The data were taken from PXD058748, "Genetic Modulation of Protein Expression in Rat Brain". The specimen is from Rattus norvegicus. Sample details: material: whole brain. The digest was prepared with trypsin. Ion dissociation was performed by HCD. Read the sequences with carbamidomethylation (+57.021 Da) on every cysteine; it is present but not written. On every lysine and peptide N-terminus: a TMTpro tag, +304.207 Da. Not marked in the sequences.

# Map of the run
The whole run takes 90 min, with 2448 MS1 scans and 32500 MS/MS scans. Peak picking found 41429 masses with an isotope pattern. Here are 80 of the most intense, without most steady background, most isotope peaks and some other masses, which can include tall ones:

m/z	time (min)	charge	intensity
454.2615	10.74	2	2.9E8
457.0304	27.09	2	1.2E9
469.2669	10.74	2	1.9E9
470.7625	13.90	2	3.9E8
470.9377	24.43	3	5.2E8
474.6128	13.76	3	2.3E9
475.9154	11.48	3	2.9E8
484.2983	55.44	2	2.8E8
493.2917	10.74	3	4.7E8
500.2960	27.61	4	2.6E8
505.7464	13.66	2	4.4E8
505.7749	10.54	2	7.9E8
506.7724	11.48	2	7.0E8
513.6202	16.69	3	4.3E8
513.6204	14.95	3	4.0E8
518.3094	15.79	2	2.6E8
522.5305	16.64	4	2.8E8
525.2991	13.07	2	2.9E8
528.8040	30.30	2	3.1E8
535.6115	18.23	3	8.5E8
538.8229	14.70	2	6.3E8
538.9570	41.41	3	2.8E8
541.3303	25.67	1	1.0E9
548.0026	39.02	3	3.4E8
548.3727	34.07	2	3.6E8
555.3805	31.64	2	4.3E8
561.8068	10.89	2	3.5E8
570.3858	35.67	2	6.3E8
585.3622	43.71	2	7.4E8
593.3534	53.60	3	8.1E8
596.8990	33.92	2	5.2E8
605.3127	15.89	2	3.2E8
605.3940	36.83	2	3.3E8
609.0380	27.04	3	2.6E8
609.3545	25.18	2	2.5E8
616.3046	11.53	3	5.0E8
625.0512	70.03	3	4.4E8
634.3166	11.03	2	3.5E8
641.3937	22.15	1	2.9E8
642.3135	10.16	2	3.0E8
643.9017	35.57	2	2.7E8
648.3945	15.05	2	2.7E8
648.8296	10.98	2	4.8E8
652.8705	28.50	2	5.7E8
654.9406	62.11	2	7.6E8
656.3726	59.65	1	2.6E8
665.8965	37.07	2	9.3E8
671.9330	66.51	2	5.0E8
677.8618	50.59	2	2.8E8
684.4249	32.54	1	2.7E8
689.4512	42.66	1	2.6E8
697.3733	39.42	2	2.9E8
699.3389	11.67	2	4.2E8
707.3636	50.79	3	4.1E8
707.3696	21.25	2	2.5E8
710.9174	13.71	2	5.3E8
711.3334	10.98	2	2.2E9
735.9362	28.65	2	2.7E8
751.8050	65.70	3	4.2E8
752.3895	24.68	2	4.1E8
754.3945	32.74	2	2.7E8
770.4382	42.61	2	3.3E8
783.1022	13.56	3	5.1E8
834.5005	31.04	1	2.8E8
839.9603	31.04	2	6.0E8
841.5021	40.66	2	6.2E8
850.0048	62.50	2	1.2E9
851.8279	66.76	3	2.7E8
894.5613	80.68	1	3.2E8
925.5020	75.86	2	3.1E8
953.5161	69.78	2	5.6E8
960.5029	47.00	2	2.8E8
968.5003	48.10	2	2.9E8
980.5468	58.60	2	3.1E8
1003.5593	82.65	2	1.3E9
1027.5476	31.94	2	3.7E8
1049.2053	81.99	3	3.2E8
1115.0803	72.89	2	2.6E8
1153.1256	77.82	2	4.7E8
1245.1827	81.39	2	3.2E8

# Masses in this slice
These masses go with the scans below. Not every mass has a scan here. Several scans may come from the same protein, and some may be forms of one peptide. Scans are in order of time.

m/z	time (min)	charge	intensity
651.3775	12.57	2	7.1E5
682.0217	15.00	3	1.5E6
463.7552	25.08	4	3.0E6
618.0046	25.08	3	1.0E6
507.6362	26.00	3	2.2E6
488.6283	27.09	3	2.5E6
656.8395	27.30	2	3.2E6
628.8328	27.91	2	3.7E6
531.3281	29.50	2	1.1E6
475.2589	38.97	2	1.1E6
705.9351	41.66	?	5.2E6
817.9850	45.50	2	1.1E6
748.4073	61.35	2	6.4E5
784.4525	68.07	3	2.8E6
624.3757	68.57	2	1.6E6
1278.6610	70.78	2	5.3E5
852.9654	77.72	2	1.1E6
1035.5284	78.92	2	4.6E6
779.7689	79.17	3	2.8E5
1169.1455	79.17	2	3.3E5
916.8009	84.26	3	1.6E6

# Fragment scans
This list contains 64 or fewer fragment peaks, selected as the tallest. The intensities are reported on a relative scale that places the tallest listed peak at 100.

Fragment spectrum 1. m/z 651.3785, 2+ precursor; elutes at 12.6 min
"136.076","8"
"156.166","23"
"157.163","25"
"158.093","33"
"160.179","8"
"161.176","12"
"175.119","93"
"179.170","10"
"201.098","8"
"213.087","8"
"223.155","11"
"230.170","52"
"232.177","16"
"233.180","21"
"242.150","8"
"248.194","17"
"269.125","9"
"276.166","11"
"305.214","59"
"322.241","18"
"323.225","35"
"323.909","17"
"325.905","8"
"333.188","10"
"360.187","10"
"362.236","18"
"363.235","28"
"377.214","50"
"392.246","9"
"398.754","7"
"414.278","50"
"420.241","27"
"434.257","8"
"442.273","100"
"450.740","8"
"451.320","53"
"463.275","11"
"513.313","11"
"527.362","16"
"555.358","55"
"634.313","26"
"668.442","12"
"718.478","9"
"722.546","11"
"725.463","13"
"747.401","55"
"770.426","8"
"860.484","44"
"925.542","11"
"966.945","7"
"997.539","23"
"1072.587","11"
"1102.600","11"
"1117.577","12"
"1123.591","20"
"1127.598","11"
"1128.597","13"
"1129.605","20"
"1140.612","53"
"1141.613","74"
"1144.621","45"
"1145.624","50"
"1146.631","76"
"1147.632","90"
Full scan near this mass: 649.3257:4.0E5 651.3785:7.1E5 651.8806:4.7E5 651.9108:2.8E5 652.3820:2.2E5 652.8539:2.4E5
Likeliest peptide: HIIGAETTR (prob. 0.99)
Protein: Sorting nexin 13 (Snx13, A0A8I6GI34)
Peak labels:
158.093  y1-NH3
175.119  y1
242.150  internal-IGA
276.166  y2
305.214  cleaved tag
360.187  y3-NH3
363.235  b4++
377.214  y3
398.754  b5++
414.278  a1
442.273  b1
463.275  b6++
527.362  a2
555.358  b2
634.313  y6
668.442  b3
725.463  b4
747.401  y7
860.484  y8
925.542  b6

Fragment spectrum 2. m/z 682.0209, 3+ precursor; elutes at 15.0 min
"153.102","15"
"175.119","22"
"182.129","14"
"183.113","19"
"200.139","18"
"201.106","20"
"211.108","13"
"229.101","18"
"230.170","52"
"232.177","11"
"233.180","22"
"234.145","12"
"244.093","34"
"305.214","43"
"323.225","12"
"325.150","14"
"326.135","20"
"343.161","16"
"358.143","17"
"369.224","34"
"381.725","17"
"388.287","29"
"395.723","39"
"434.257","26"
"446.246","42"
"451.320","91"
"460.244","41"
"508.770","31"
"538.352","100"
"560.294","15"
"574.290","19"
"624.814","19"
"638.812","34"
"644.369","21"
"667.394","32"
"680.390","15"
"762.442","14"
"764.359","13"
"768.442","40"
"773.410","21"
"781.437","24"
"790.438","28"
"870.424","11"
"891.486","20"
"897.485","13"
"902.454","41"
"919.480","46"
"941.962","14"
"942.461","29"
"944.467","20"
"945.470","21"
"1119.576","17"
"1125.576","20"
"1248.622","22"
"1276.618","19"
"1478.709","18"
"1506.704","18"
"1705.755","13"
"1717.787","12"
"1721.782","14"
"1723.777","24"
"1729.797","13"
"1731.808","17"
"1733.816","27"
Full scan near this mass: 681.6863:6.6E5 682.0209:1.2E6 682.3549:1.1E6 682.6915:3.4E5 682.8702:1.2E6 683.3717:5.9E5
Likeliest peptide: ERAEEPMETESK (prob. 0.99)
Protein: Chromodomain-helicase-DNA-binding protein 4 (Chd4, E9PU01)
Peak labels:
201.106  internal-PM-CO
229.101  internal-PM
305.214  cleaved tag
358.143  internal-EPM
395.723  b4++
434.257  b1
451.320  y1
460.244  b5++
508.770  b6++
538.352  y2
574.290  b7++
638.812  b8++
644.369  b3-NH3
667.394  y3
762.442  a4
768.442  y4
773.410  b4-NH3
790.438  b4
891.486  a5
897.485  y5
902.454  b5-NH3
919.480  b5
1125.576  y7
1248.622  a8
1276.618  b8
1478.709  a10
1506.704  b10

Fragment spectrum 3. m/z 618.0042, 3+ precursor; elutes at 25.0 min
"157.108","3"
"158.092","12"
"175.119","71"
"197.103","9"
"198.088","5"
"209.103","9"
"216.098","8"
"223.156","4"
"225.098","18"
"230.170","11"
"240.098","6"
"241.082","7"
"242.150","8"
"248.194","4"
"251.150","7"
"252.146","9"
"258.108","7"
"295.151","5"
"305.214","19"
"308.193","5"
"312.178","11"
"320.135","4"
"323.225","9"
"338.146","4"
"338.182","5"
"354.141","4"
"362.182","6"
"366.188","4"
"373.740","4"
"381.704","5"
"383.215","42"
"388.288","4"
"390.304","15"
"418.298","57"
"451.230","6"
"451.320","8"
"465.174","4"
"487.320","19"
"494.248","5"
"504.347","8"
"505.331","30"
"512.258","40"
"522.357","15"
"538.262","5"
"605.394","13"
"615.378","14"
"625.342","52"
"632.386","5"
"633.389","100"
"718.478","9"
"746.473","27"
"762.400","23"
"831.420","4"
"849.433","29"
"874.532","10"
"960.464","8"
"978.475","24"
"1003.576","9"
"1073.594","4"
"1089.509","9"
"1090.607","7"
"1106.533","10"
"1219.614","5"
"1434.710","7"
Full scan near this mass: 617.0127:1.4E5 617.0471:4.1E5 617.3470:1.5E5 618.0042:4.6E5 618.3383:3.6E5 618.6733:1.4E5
Likeliest peptide: LSQLQESHLEAHR (prob. 0.99)
Protein: Epidermal growth factor receptor substrate 15-like 1 (Eps15l1, A0A8I6A726)
Peak labels:
157.108  y1-H2O
158.092  y1-NH3
175.119  y1
197.103  internal-SH-CO
198.088  internal-SQ-H2O
209.103  internal-AH
216.098  internal-SQ
223.156  internal-HL-CO
225.098  internal-SH
240.098  internal-QE-H2O
242.150  internal-QL
251.150  internal-HL
258.108  internal-QE
295.151  y2-NH3
305.214  cleaved tag
312.178  y2
320.135  internal-EAH-H2O
338.146  internal-EAH
338.182  internal-SHL
354.141  internal-ESH
366.188  y3-NH3
381.704  y6++
383.215  y3
390.304  a1
418.298  b1
451.230  internal-HLEA
487.320  b2-H2O
494.248  y4-H2O
505.331  b2
512.258  y4
605.394  a3
615.378  b3-H2O
625.342  y5
633.389  b3
718.478  a4
746.473  b4
762.400  y6
831.420  y7-H2O
849.433  y7
874.532  b5
960.464  y8-H2O
978.475  y8
1003.576  b6
1089.509  y9-NH3
1090.607  b7
1106.533  y9
1219.614  y10
1434.710  y12

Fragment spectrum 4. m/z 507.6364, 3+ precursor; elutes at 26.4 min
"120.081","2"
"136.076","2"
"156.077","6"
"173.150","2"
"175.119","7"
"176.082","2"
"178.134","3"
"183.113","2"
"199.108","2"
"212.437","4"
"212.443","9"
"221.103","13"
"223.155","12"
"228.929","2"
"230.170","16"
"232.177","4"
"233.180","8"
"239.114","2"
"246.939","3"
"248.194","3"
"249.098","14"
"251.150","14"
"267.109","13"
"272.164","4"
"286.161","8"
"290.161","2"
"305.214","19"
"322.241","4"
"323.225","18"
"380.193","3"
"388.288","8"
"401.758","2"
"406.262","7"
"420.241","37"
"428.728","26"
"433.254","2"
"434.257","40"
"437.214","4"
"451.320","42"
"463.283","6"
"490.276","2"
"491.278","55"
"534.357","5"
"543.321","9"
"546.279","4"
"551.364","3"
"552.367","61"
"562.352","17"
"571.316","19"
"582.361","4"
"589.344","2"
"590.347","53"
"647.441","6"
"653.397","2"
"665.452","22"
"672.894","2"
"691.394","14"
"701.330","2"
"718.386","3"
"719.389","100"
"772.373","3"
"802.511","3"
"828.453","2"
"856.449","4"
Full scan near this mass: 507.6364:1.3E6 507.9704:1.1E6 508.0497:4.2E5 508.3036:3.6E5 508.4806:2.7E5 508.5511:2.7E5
Likeliest peptide: DAVEHLTK (prob. 0.99)
Protein: Golgin B1 (Golgb1, G3V6A8)
Peak labels:
223.155  internal-HL-CO
239.114  internal-EH-CO
249.098  internal-EH-H2O
251.150  internal-HL
267.109  internal-EH
305.214  cleaved tag
380.193  internal-EHL
401.758  y4++
420.241  b1
428.728  b5++
437.214  internal-AVEH
451.320  y1
463.283  a2
491.278  b2
534.357  y2-H2O
552.367  y2
562.352  a3
590.347  b3
647.441  y3-H2O
665.452  y3
691.394  a4
719.389  b4
802.511  y4
828.453  a5
856.449  b5

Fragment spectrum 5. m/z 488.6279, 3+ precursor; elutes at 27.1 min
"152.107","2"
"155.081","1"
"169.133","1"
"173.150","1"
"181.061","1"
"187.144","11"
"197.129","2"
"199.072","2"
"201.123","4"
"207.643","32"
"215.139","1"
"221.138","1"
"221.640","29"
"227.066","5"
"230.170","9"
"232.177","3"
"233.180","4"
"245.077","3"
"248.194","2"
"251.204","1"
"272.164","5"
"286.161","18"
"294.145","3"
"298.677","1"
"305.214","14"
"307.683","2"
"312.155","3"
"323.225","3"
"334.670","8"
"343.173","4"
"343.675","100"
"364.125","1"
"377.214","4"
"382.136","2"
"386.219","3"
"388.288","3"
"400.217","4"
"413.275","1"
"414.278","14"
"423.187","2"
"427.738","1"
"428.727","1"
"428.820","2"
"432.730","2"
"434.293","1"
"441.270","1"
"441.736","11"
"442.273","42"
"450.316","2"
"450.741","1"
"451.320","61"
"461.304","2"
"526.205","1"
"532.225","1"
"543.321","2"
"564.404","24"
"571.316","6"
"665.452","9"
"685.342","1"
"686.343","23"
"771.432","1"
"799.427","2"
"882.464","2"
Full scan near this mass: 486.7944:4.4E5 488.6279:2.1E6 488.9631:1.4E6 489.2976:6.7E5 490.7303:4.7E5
Likeliest peptide: HEDLTIK (prob. 0.99)
Protein: Coiled-coil domain-containing protein 141 (Ccdc141, D3ZEY0)
Peak labels:
187.144  internal-LT-CO
197.129  internal-LT-H2O
215.139  internal-LT
221.640  b1++
227.066  internal-ED-H2O
245.077  internal-ED
286.161  b2++
305.214  cleaved tag
334.670  b3-H2O++
343.675  b3++
400.217  b4++
414.278  a1
434.293  y1-NH3
441.736  b5-H2O++
442.273  b1
450.741  b5++
451.320  y1
543.321  a2
564.404  y2
571.316  b2
665.452  y3
686.343  b3
771.432  a4
799.427  b4
882.464  b5-H2O

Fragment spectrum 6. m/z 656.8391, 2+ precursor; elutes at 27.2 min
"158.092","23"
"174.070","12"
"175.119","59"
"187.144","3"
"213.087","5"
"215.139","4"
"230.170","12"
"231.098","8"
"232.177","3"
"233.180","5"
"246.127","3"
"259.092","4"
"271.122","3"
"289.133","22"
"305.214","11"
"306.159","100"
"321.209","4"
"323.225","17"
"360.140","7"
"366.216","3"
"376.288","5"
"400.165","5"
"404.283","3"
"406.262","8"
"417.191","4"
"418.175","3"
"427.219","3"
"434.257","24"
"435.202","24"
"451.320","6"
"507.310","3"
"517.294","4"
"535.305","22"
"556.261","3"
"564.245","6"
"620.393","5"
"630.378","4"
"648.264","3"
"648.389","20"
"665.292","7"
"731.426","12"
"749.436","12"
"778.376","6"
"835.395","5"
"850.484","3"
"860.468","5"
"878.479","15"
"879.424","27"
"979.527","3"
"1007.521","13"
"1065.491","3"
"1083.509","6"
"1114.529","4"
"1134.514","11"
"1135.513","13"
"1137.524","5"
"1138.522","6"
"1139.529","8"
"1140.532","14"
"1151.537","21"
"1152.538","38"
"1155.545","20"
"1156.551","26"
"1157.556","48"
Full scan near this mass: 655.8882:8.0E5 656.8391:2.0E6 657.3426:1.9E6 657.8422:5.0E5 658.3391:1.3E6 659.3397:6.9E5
Likeliest peptide: ETLTEEMR (prob. 0.99)
Protein: Protein phosphatase 1 regulatory subunit 21 (Ppp1r21, F1LYZ8)
Peak labels:
158.092  y1-NH3
175.119  y1
187.144  internal-TL-CO
213.087  internal-TE-H2O
215.139  internal-TL
231.098  internal-TE
259.092  internal-EE
289.133  y2-NH3
305.214  cleaved tag
306.159  y2
360.140  internal-TEE
406.262  a1
417.191  y3-H2O
418.175  y3-NH3
434.257  b1
435.202  y3
507.310  a2
517.294  b2-H2O
535.305  b2
564.245  y4
620.393  a3
630.378  b3-H2O
648.264  y5-NH3
648.389  b3
665.292  y5
731.426  b4-H2O
749.436  b4
778.376  y6
850.484  a5
860.468  b5-H2O
878.479  b5
879.424  y7
979.527  a6
1007.521  b6

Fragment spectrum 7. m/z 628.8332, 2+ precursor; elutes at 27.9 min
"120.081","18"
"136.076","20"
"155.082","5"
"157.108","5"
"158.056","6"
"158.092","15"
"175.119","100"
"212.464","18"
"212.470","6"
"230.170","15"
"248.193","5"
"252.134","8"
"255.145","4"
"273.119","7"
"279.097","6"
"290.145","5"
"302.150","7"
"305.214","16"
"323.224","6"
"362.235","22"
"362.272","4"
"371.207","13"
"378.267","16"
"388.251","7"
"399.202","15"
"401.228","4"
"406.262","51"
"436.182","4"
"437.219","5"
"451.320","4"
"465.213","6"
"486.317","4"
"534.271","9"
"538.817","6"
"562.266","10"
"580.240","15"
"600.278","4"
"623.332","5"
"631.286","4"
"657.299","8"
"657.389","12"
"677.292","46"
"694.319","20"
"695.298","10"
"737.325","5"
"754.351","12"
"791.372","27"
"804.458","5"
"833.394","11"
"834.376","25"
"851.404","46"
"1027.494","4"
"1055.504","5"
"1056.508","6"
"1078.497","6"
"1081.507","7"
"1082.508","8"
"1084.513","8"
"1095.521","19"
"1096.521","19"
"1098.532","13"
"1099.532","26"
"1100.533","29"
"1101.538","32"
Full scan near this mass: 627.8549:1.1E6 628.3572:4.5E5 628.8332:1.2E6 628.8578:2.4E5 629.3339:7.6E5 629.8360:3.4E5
Likeliest peptide: TPPGFYDR (prob. 0.99)
Protein: Phosphorylase b kinase regulatory subunit (Phkb, Q5RKH5)
Peak labels:
120.081  imm(F)
136.076  imm(Y)
155.082  internal-PG
157.108  y1-H2O
158.092  y1-NH3
175.119  y1
252.134  internal-PPG
273.119  y2-NH3
279.097  internal-YD
290.145  y2
302.150  internal-PGF
305.214  cleaved tag
378.267  a1
399.202  internal-PPGF
406.262  b1
436.182  y3-NH3
465.213  internal-PGFY
562.266  internal-PPGFY
580.240  internal-PGFYD
600.278  y4
657.299  y5
657.389  b4
677.292  internal-PPGFYD
737.325  y6-NH3
754.351  y6
804.458  b5
833.394  y7-H2O
834.376  y7-NH3
851.404  y7

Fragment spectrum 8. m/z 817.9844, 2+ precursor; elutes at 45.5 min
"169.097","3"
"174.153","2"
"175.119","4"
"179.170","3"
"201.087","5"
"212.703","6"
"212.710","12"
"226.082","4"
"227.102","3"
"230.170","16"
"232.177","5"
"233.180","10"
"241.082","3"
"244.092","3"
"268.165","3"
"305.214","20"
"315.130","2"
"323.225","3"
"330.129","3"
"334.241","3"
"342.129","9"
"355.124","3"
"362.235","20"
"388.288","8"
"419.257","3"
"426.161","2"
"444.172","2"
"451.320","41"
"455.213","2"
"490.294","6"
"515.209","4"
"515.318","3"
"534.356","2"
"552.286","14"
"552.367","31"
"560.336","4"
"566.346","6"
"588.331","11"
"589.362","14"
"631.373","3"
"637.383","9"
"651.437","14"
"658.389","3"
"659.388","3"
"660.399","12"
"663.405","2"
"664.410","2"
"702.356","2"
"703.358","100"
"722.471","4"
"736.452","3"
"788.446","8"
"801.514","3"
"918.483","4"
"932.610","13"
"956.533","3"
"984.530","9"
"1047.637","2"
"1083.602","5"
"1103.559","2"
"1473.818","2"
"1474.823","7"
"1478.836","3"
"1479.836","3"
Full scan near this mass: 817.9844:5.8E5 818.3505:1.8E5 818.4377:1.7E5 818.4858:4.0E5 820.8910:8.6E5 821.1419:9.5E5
Likeliest peptide: GPEDIPAVTK (prob. 0.99)
Protein: Sodium/iodide cotransporter (Slc5a5, Q63008)
Peak labels:
169.097  internal-PA
227.102  internal-PE
268.165  internal-PAV
305.214  cleaved tag
334.241  a1
342.129  internal-PED
362.235  b1
451.320  y1
455.213  internal-PEDI
515.318  y7-H2O++
534.356  y2-H2O
552.367  y2
560.336  a3
588.331  b3
651.437  y3
703.358  b4
722.471  y4
801.514  y5-H2O
932.610  y6
956.533  a7
984.530  b7
1047.637  y7
1083.602  b8

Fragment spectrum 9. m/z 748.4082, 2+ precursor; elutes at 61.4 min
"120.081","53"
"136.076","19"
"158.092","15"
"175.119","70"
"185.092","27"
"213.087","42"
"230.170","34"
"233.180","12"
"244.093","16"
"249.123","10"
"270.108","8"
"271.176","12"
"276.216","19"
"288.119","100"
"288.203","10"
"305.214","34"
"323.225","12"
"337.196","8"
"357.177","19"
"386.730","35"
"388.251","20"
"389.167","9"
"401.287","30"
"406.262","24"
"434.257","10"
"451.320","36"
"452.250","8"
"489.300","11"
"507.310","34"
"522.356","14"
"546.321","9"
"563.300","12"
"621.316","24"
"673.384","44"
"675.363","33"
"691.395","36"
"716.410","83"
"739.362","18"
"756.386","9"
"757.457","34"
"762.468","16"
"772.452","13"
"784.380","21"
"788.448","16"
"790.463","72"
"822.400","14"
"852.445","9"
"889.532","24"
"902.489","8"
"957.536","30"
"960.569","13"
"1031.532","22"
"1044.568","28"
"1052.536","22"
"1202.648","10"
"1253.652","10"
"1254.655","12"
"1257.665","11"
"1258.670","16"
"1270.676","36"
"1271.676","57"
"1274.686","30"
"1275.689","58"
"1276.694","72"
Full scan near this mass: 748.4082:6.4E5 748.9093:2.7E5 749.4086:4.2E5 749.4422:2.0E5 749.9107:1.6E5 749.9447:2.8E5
Likeliest peptide: M(+15.99)SAEINEIIR (prob. 0.99)
Protein: Vinculin (Vcl, P85972)
Peak labels:
158.092  y1-NH3
175.119  y1
271.176  y2-NH3
288.203  y2
305.214  cleaved tag
401.287  y3
452.250  b1
546.321  b3-CH4SO
675.363  b4-CH4SO
716.410  precursor-CH4SO++
739.362  b4
757.457  y6
788.448  b5-CH4SO
852.445  b5
902.489  b6-CH4SO
957.536  y8
1031.532  b7-CH4SO
1044.568  y9

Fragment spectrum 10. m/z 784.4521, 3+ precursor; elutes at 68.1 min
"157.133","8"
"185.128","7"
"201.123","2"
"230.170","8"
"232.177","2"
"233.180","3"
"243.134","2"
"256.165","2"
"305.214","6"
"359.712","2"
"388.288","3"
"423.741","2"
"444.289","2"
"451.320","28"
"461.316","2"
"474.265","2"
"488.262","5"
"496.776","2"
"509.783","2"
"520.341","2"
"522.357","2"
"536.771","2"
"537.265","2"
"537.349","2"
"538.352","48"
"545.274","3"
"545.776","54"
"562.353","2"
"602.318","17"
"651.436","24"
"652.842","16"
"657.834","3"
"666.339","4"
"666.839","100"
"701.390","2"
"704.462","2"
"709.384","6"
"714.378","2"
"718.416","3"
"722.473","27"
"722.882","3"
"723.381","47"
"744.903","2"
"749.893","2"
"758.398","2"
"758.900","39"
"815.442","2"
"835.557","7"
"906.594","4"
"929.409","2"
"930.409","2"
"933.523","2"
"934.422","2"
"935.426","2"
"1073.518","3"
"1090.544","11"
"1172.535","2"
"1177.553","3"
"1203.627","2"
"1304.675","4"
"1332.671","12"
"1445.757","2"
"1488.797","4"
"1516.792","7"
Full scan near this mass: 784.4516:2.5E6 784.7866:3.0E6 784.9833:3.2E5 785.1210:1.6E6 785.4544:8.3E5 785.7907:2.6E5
Likeliest peptide: RQEQEDLELAIALSK (prob. 0.99)
Protein: Epidermal growth factor receptor substrate 15-like 1 (Eps15l1, A0A8I6A726)
Peak labels:
157.133  internal-LA-CO
185.128  internal-LA
201.123  internal-LS
243.134  internal-LE
256.165  internal-AIA
305.214  cleaved tag
359.712  b3++
423.741  b4++
451.320  y1
461.316  b1
488.262  b5++
520.341  y2-H2O
536.771  b6-H2O++
537.265  b6-NH3++
538.352  y2
545.776  b6++
602.318  b7++
651.436  y3
657.834  b8-H2O++
666.839  b8++
701.390  b3-NH3
704.462  y4-H2O
714.378  b9-H2O++
718.416  b3
722.473  y4
723.381  b9++
749.893  b10-H2O++
758.900  b10++
815.442  b11++
835.557  y5
906.594  y6
1073.518  b6-NH3
1090.544  b6
1203.627  b7
1304.675  a8
1332.671  b8
1445.757  b9
1488.797  a10
1516.792  b10

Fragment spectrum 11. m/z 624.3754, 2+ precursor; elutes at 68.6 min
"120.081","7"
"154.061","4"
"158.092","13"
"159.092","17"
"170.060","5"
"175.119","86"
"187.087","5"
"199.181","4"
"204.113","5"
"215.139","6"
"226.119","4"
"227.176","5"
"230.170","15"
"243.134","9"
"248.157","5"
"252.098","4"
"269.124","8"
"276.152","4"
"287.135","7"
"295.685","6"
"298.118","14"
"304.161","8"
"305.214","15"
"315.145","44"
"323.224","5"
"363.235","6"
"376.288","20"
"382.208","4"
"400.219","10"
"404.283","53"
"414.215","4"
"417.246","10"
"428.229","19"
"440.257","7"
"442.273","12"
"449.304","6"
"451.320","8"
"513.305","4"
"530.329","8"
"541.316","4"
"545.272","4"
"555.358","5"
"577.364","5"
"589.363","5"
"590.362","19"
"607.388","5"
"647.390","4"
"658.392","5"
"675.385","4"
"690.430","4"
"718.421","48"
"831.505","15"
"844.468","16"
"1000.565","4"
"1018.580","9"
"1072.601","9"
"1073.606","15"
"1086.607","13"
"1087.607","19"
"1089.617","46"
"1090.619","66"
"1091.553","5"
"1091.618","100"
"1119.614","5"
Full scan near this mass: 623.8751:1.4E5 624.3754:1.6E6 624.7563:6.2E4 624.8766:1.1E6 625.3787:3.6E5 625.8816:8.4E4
Likeliest peptide: VWQILER (prob. 0.99)
Protein: Phosphorylase b kinase regulatory subunit (Phkb, Q5RKH5)
Peak labels:
158.092  y1-NH3
159.092  imm(W)
175.119  y1
287.135  y2-NH3
304.161  y2
305.214  cleaved tag
376.288  a1
400.219  y3-NH3
404.283  b1
417.246  y3
428.229  internal-WQI
513.305  y4-NH3
530.329  y4
541.316  internal-WQIL
590.362  b2
658.392  y5
690.430  a3
718.421  b3
831.505  b4
844.468  y6

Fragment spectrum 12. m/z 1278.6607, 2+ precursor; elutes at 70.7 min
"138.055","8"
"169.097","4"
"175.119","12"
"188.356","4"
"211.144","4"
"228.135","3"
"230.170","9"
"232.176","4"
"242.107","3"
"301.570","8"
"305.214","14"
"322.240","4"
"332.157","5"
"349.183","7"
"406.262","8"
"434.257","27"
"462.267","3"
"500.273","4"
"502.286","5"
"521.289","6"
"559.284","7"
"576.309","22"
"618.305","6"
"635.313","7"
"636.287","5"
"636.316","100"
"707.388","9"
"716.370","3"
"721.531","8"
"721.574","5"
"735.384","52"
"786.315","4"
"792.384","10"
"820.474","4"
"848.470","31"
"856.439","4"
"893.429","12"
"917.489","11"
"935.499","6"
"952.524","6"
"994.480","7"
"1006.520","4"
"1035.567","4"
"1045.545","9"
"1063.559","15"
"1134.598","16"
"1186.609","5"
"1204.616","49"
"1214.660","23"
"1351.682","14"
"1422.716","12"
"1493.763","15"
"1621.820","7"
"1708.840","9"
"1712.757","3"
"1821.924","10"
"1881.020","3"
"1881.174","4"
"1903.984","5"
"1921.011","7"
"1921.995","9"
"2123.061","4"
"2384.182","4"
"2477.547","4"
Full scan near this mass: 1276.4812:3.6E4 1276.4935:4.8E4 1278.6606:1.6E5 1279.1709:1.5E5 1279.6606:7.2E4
Likeliest peptide: ESDVLSQAAFPLTTSENISSR (prob. 0.99)
Protein: Golgin B1 (Golgb1, G3V6A8)
Peak labels:
175.119  y1
211.144  internal-PL
228.135  internal-NI
305.214  cleaved tag
332.157  y3-NH3
349.183  y3
406.262  a1
434.257  b1
462.267  y4
500.273  internal-PLTTS
521.289  b2
559.284  y5-NH3
576.309  y5
618.305  b3-H2O
636.316  b3
707.388  a4
735.384  b4
792.384  y7
820.474  a5
848.470  b5
893.429  y8
917.489  b6-H2O
935.499  b6
994.480  y9
1035.567  a7
1045.545  b7-H2O
1063.559  b7
1134.598  b8
1186.609  y11-H2O
1204.616  y11
1351.682  y12
1422.716  y13
1493.763  y14
1621.820  y15
1708.840  y16
1821.924  y17
1903.984  y18-NH3
1921.011  y18
2123.061  y20

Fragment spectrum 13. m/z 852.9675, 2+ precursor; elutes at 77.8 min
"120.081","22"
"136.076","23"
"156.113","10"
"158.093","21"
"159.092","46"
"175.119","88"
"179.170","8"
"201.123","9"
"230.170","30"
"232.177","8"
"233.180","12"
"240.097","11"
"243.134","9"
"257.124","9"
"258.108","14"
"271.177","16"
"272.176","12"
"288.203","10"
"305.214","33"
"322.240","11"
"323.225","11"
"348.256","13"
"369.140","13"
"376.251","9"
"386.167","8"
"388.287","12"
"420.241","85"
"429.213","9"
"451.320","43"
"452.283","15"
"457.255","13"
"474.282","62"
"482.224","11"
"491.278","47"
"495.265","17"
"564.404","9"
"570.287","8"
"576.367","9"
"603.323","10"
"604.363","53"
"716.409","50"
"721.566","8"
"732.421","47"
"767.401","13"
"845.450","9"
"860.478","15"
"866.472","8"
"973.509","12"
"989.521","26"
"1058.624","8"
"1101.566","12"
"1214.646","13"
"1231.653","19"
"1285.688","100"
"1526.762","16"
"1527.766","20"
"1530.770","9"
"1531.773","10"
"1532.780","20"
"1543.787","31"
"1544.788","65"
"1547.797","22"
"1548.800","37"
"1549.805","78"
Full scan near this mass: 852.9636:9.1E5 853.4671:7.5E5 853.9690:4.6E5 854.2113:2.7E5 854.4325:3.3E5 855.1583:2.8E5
Likeliest peptide: DALQQELEWLR (prob. 0.99)
Protein: Golgin B1 (Golgb1, G3V6A8)
Peak labels:
158.093  y1-NH3
159.092  imm(W)
175.119  y1
240.097  internal-QE-H2O
243.134  internal-EL
257.124  internal-QQ
258.108  internal-QE
271.177  y2-NH3
288.203  y2
305.214  cleaved tag
386.167  internal-QQE
420.241  b1
429.213  internal-LEW
457.255  y3-NH3
474.282  y3
491.278  b2
576.367  a3
603.323  y4
604.363  b3
716.409  y5
732.421  b4
845.450  y6
860.478  b5
973.509  y7
989.521  b6
1101.566  y8
1214.646  y9
1231.653  b8
1285.688  y10

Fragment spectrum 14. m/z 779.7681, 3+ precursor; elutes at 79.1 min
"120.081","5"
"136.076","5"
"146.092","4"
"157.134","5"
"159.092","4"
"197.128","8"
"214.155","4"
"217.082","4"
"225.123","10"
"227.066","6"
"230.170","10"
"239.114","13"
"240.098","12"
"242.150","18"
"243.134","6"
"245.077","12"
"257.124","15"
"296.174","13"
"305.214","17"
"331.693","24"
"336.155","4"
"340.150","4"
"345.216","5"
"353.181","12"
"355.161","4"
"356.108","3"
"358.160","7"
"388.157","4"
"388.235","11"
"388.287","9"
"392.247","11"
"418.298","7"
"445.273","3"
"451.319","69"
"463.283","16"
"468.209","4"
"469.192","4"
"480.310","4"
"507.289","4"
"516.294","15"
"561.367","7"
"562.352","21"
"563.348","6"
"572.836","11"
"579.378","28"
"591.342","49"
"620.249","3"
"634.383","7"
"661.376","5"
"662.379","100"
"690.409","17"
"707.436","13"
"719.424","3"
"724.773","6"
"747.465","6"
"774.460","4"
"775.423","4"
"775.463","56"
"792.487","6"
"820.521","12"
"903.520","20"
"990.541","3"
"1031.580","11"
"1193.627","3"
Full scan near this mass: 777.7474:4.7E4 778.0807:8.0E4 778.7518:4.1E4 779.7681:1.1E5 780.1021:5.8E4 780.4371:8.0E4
Likeliest peptide: SAQALQQLEDELQQK (prob. 0.99)
Protein: Golgin B1 (Golgb1, G3V6A8)
Peak labels:
214.155  internal-LQ-CO
217.082  internal-ED-CO
225.123  internal-LE-H2O
227.066  internal-ED-H2O
242.150  internal-LQ
243.134  internal-LE
245.077  internal-ED
257.124  internal-QQ
305.214  cleaved tag
340.150  internal-LED-H2O
358.160  internal-LED
392.247  b1
445.273  b2-H2O
451.319  y1
463.283  b2
561.367  y2-H2O
562.352  y2-NH3
563.348  a3
579.378  y2
591.342  b3
634.383  a4
662.379  b4
690.409  y3-NH3
707.436  y3
747.465  a5
775.463  b5
820.521  y4
903.520  b6
1031.580  b7
1193.627  y7

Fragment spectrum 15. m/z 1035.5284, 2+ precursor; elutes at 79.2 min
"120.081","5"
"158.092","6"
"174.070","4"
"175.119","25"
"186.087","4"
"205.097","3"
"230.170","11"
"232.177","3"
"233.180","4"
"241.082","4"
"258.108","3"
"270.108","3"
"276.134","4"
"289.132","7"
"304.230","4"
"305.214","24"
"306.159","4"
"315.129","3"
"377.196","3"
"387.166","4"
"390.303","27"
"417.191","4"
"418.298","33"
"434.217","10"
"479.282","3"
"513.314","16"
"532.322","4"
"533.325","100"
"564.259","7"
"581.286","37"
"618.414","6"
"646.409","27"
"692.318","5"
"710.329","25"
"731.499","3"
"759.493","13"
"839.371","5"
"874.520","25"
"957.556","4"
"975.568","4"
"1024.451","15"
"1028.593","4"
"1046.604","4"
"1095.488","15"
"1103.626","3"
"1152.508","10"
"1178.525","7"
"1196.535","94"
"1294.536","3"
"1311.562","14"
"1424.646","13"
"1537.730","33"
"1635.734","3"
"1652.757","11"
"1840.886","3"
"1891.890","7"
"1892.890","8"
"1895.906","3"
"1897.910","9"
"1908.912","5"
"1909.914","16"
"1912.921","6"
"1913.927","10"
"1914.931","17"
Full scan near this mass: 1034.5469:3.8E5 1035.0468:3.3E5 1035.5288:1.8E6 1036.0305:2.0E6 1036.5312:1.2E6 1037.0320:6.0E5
Likeliest peptide: LDILDTAGQEEFGAMR (prob. 0.99)
Protein: RCG40097 (Rras2, F7ESH4)
Peak labels:
120.081  imm(F)
158.092  y1-NH3
175.119  y1
186.087  internal-GQ
205.097  internal-FG
258.108  internal-QE
276.134  internal-FGA
289.132  y2-NH3
305.214  cleaved tag
306.159  y2
315.129  internal-GQE
377.196  y3
390.303  a1
417.191  y4-NH3
418.298  b1
434.217  y4
533.325  b2
564.259  y5-NH3
581.286  y5
618.414  a3
646.409  b3
692.318  y6-H2O
710.329  y6
731.499  a4
759.493  b4
839.371  y7
874.520  b5
957.556  b6-H2O
975.568  b6
1024.451  y9
1028.593  b7-H2O
1046.604  b7
1095.488  y10
1103.626  b8
1178.525  y11-H2O
1196.535  y11
1294.536  y12-NH3
1311.562  y12
1424.646  y13
1537.730  y14
1635.734  y15-NH3
1652.757  y15

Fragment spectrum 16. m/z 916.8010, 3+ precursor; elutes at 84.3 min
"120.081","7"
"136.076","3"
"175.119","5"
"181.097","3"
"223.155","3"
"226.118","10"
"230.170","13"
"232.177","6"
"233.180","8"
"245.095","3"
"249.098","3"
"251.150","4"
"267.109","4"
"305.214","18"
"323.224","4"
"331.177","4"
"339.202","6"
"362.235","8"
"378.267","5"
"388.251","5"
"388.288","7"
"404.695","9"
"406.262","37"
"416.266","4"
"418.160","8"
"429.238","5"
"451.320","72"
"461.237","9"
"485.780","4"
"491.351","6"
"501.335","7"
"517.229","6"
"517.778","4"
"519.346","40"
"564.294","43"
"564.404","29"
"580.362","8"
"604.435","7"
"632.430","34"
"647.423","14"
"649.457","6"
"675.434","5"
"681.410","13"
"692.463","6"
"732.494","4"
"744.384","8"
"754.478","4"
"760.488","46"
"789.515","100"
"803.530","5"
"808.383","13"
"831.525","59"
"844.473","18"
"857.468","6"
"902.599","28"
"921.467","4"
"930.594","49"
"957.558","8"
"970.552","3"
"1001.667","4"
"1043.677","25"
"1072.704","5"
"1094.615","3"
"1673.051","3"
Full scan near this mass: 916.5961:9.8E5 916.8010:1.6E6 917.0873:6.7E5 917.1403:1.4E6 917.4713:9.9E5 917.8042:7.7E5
Likeliest peptide: SGDPM(+15.99)ILSCLMEHLYTEK (prob. 0.99)
Protein: Golgi apparatus protein 1 (Glg1, Q62638)
Peak labels:
136.076  imm(Y)
305.214  cleaved tag
451.320  y1
564.294  b3
580.362  y2
681.410  y3
744.384  b5-CH4SO
808.383  b5
844.473  y4
857.468  b6-CH4SO
921.467  b6
957.558  y5
970.552  b7-CH4SO
1094.615  y6

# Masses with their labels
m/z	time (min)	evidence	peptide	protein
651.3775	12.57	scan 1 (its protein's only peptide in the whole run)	HIIGAETTR	Snx13 (rests on one peptide)
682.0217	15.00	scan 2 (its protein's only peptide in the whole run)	ERAEEPMETESK	Chd4 (rests on one peptide)
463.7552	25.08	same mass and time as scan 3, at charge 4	LSQLQESHLEAHR	Eps15l1
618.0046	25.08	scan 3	LSQLQESHLEAHR	Eps15l1
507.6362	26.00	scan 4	DAVEHLTK	Golgb1
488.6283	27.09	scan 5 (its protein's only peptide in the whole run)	HEDLTIK	Ccdc141 (rests on one peptide)
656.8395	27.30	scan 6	ETLTEEMR	Ppp1r21
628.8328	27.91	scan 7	TPPGFYDR	Phkb
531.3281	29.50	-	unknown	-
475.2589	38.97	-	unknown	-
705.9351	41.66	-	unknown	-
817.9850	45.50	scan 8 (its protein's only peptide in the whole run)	GPEDIPAVTK	Slc5a5 (rests on one peptide)
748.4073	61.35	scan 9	M(+15.99)SAEINEIIR	Vcl
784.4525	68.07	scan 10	RQEQEDLELAIALSK	Eps15l1
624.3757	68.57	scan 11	VWQILER	Phkb
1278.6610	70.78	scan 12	ESDVLSQAAFPLTTSENISSR	Golgb1
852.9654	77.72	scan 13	DALQQELEWLR	Golgb1
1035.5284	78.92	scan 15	LDILDTAGQEEFGAMR	Rras2
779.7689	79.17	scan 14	SAQALQQLEDELQQK	Golgb1
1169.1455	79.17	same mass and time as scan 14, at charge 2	SAQALQQLEDELQQK	Golgb1
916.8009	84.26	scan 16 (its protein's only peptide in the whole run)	SGDPM(+15.99)ILSCLMEHLYTEK	Glg1 (rests on one peptide)

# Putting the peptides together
- Scans 3 and 10: 2 peptides of Epidermal growth factor receptor substrate 15-like 1 (Eps15l1, A0A8I6A726). These scans cover residues 547-559 and 906-920 of its 925 residues.
- Scans 4, 12, 13 and 14: 4 peptides of Golgin B1 (Golgb1, G3V6A8). These scans cover residues 415-429, 966-976, 1489-1496 and 2750-2770 of its 3228 residues.
- Scans 7 and 11: 2 peptides of Phosphorylase b kinase regulatory subunit (Phkb, Q5RKH5). These scans cover residues 937-951 of its 1100 residues.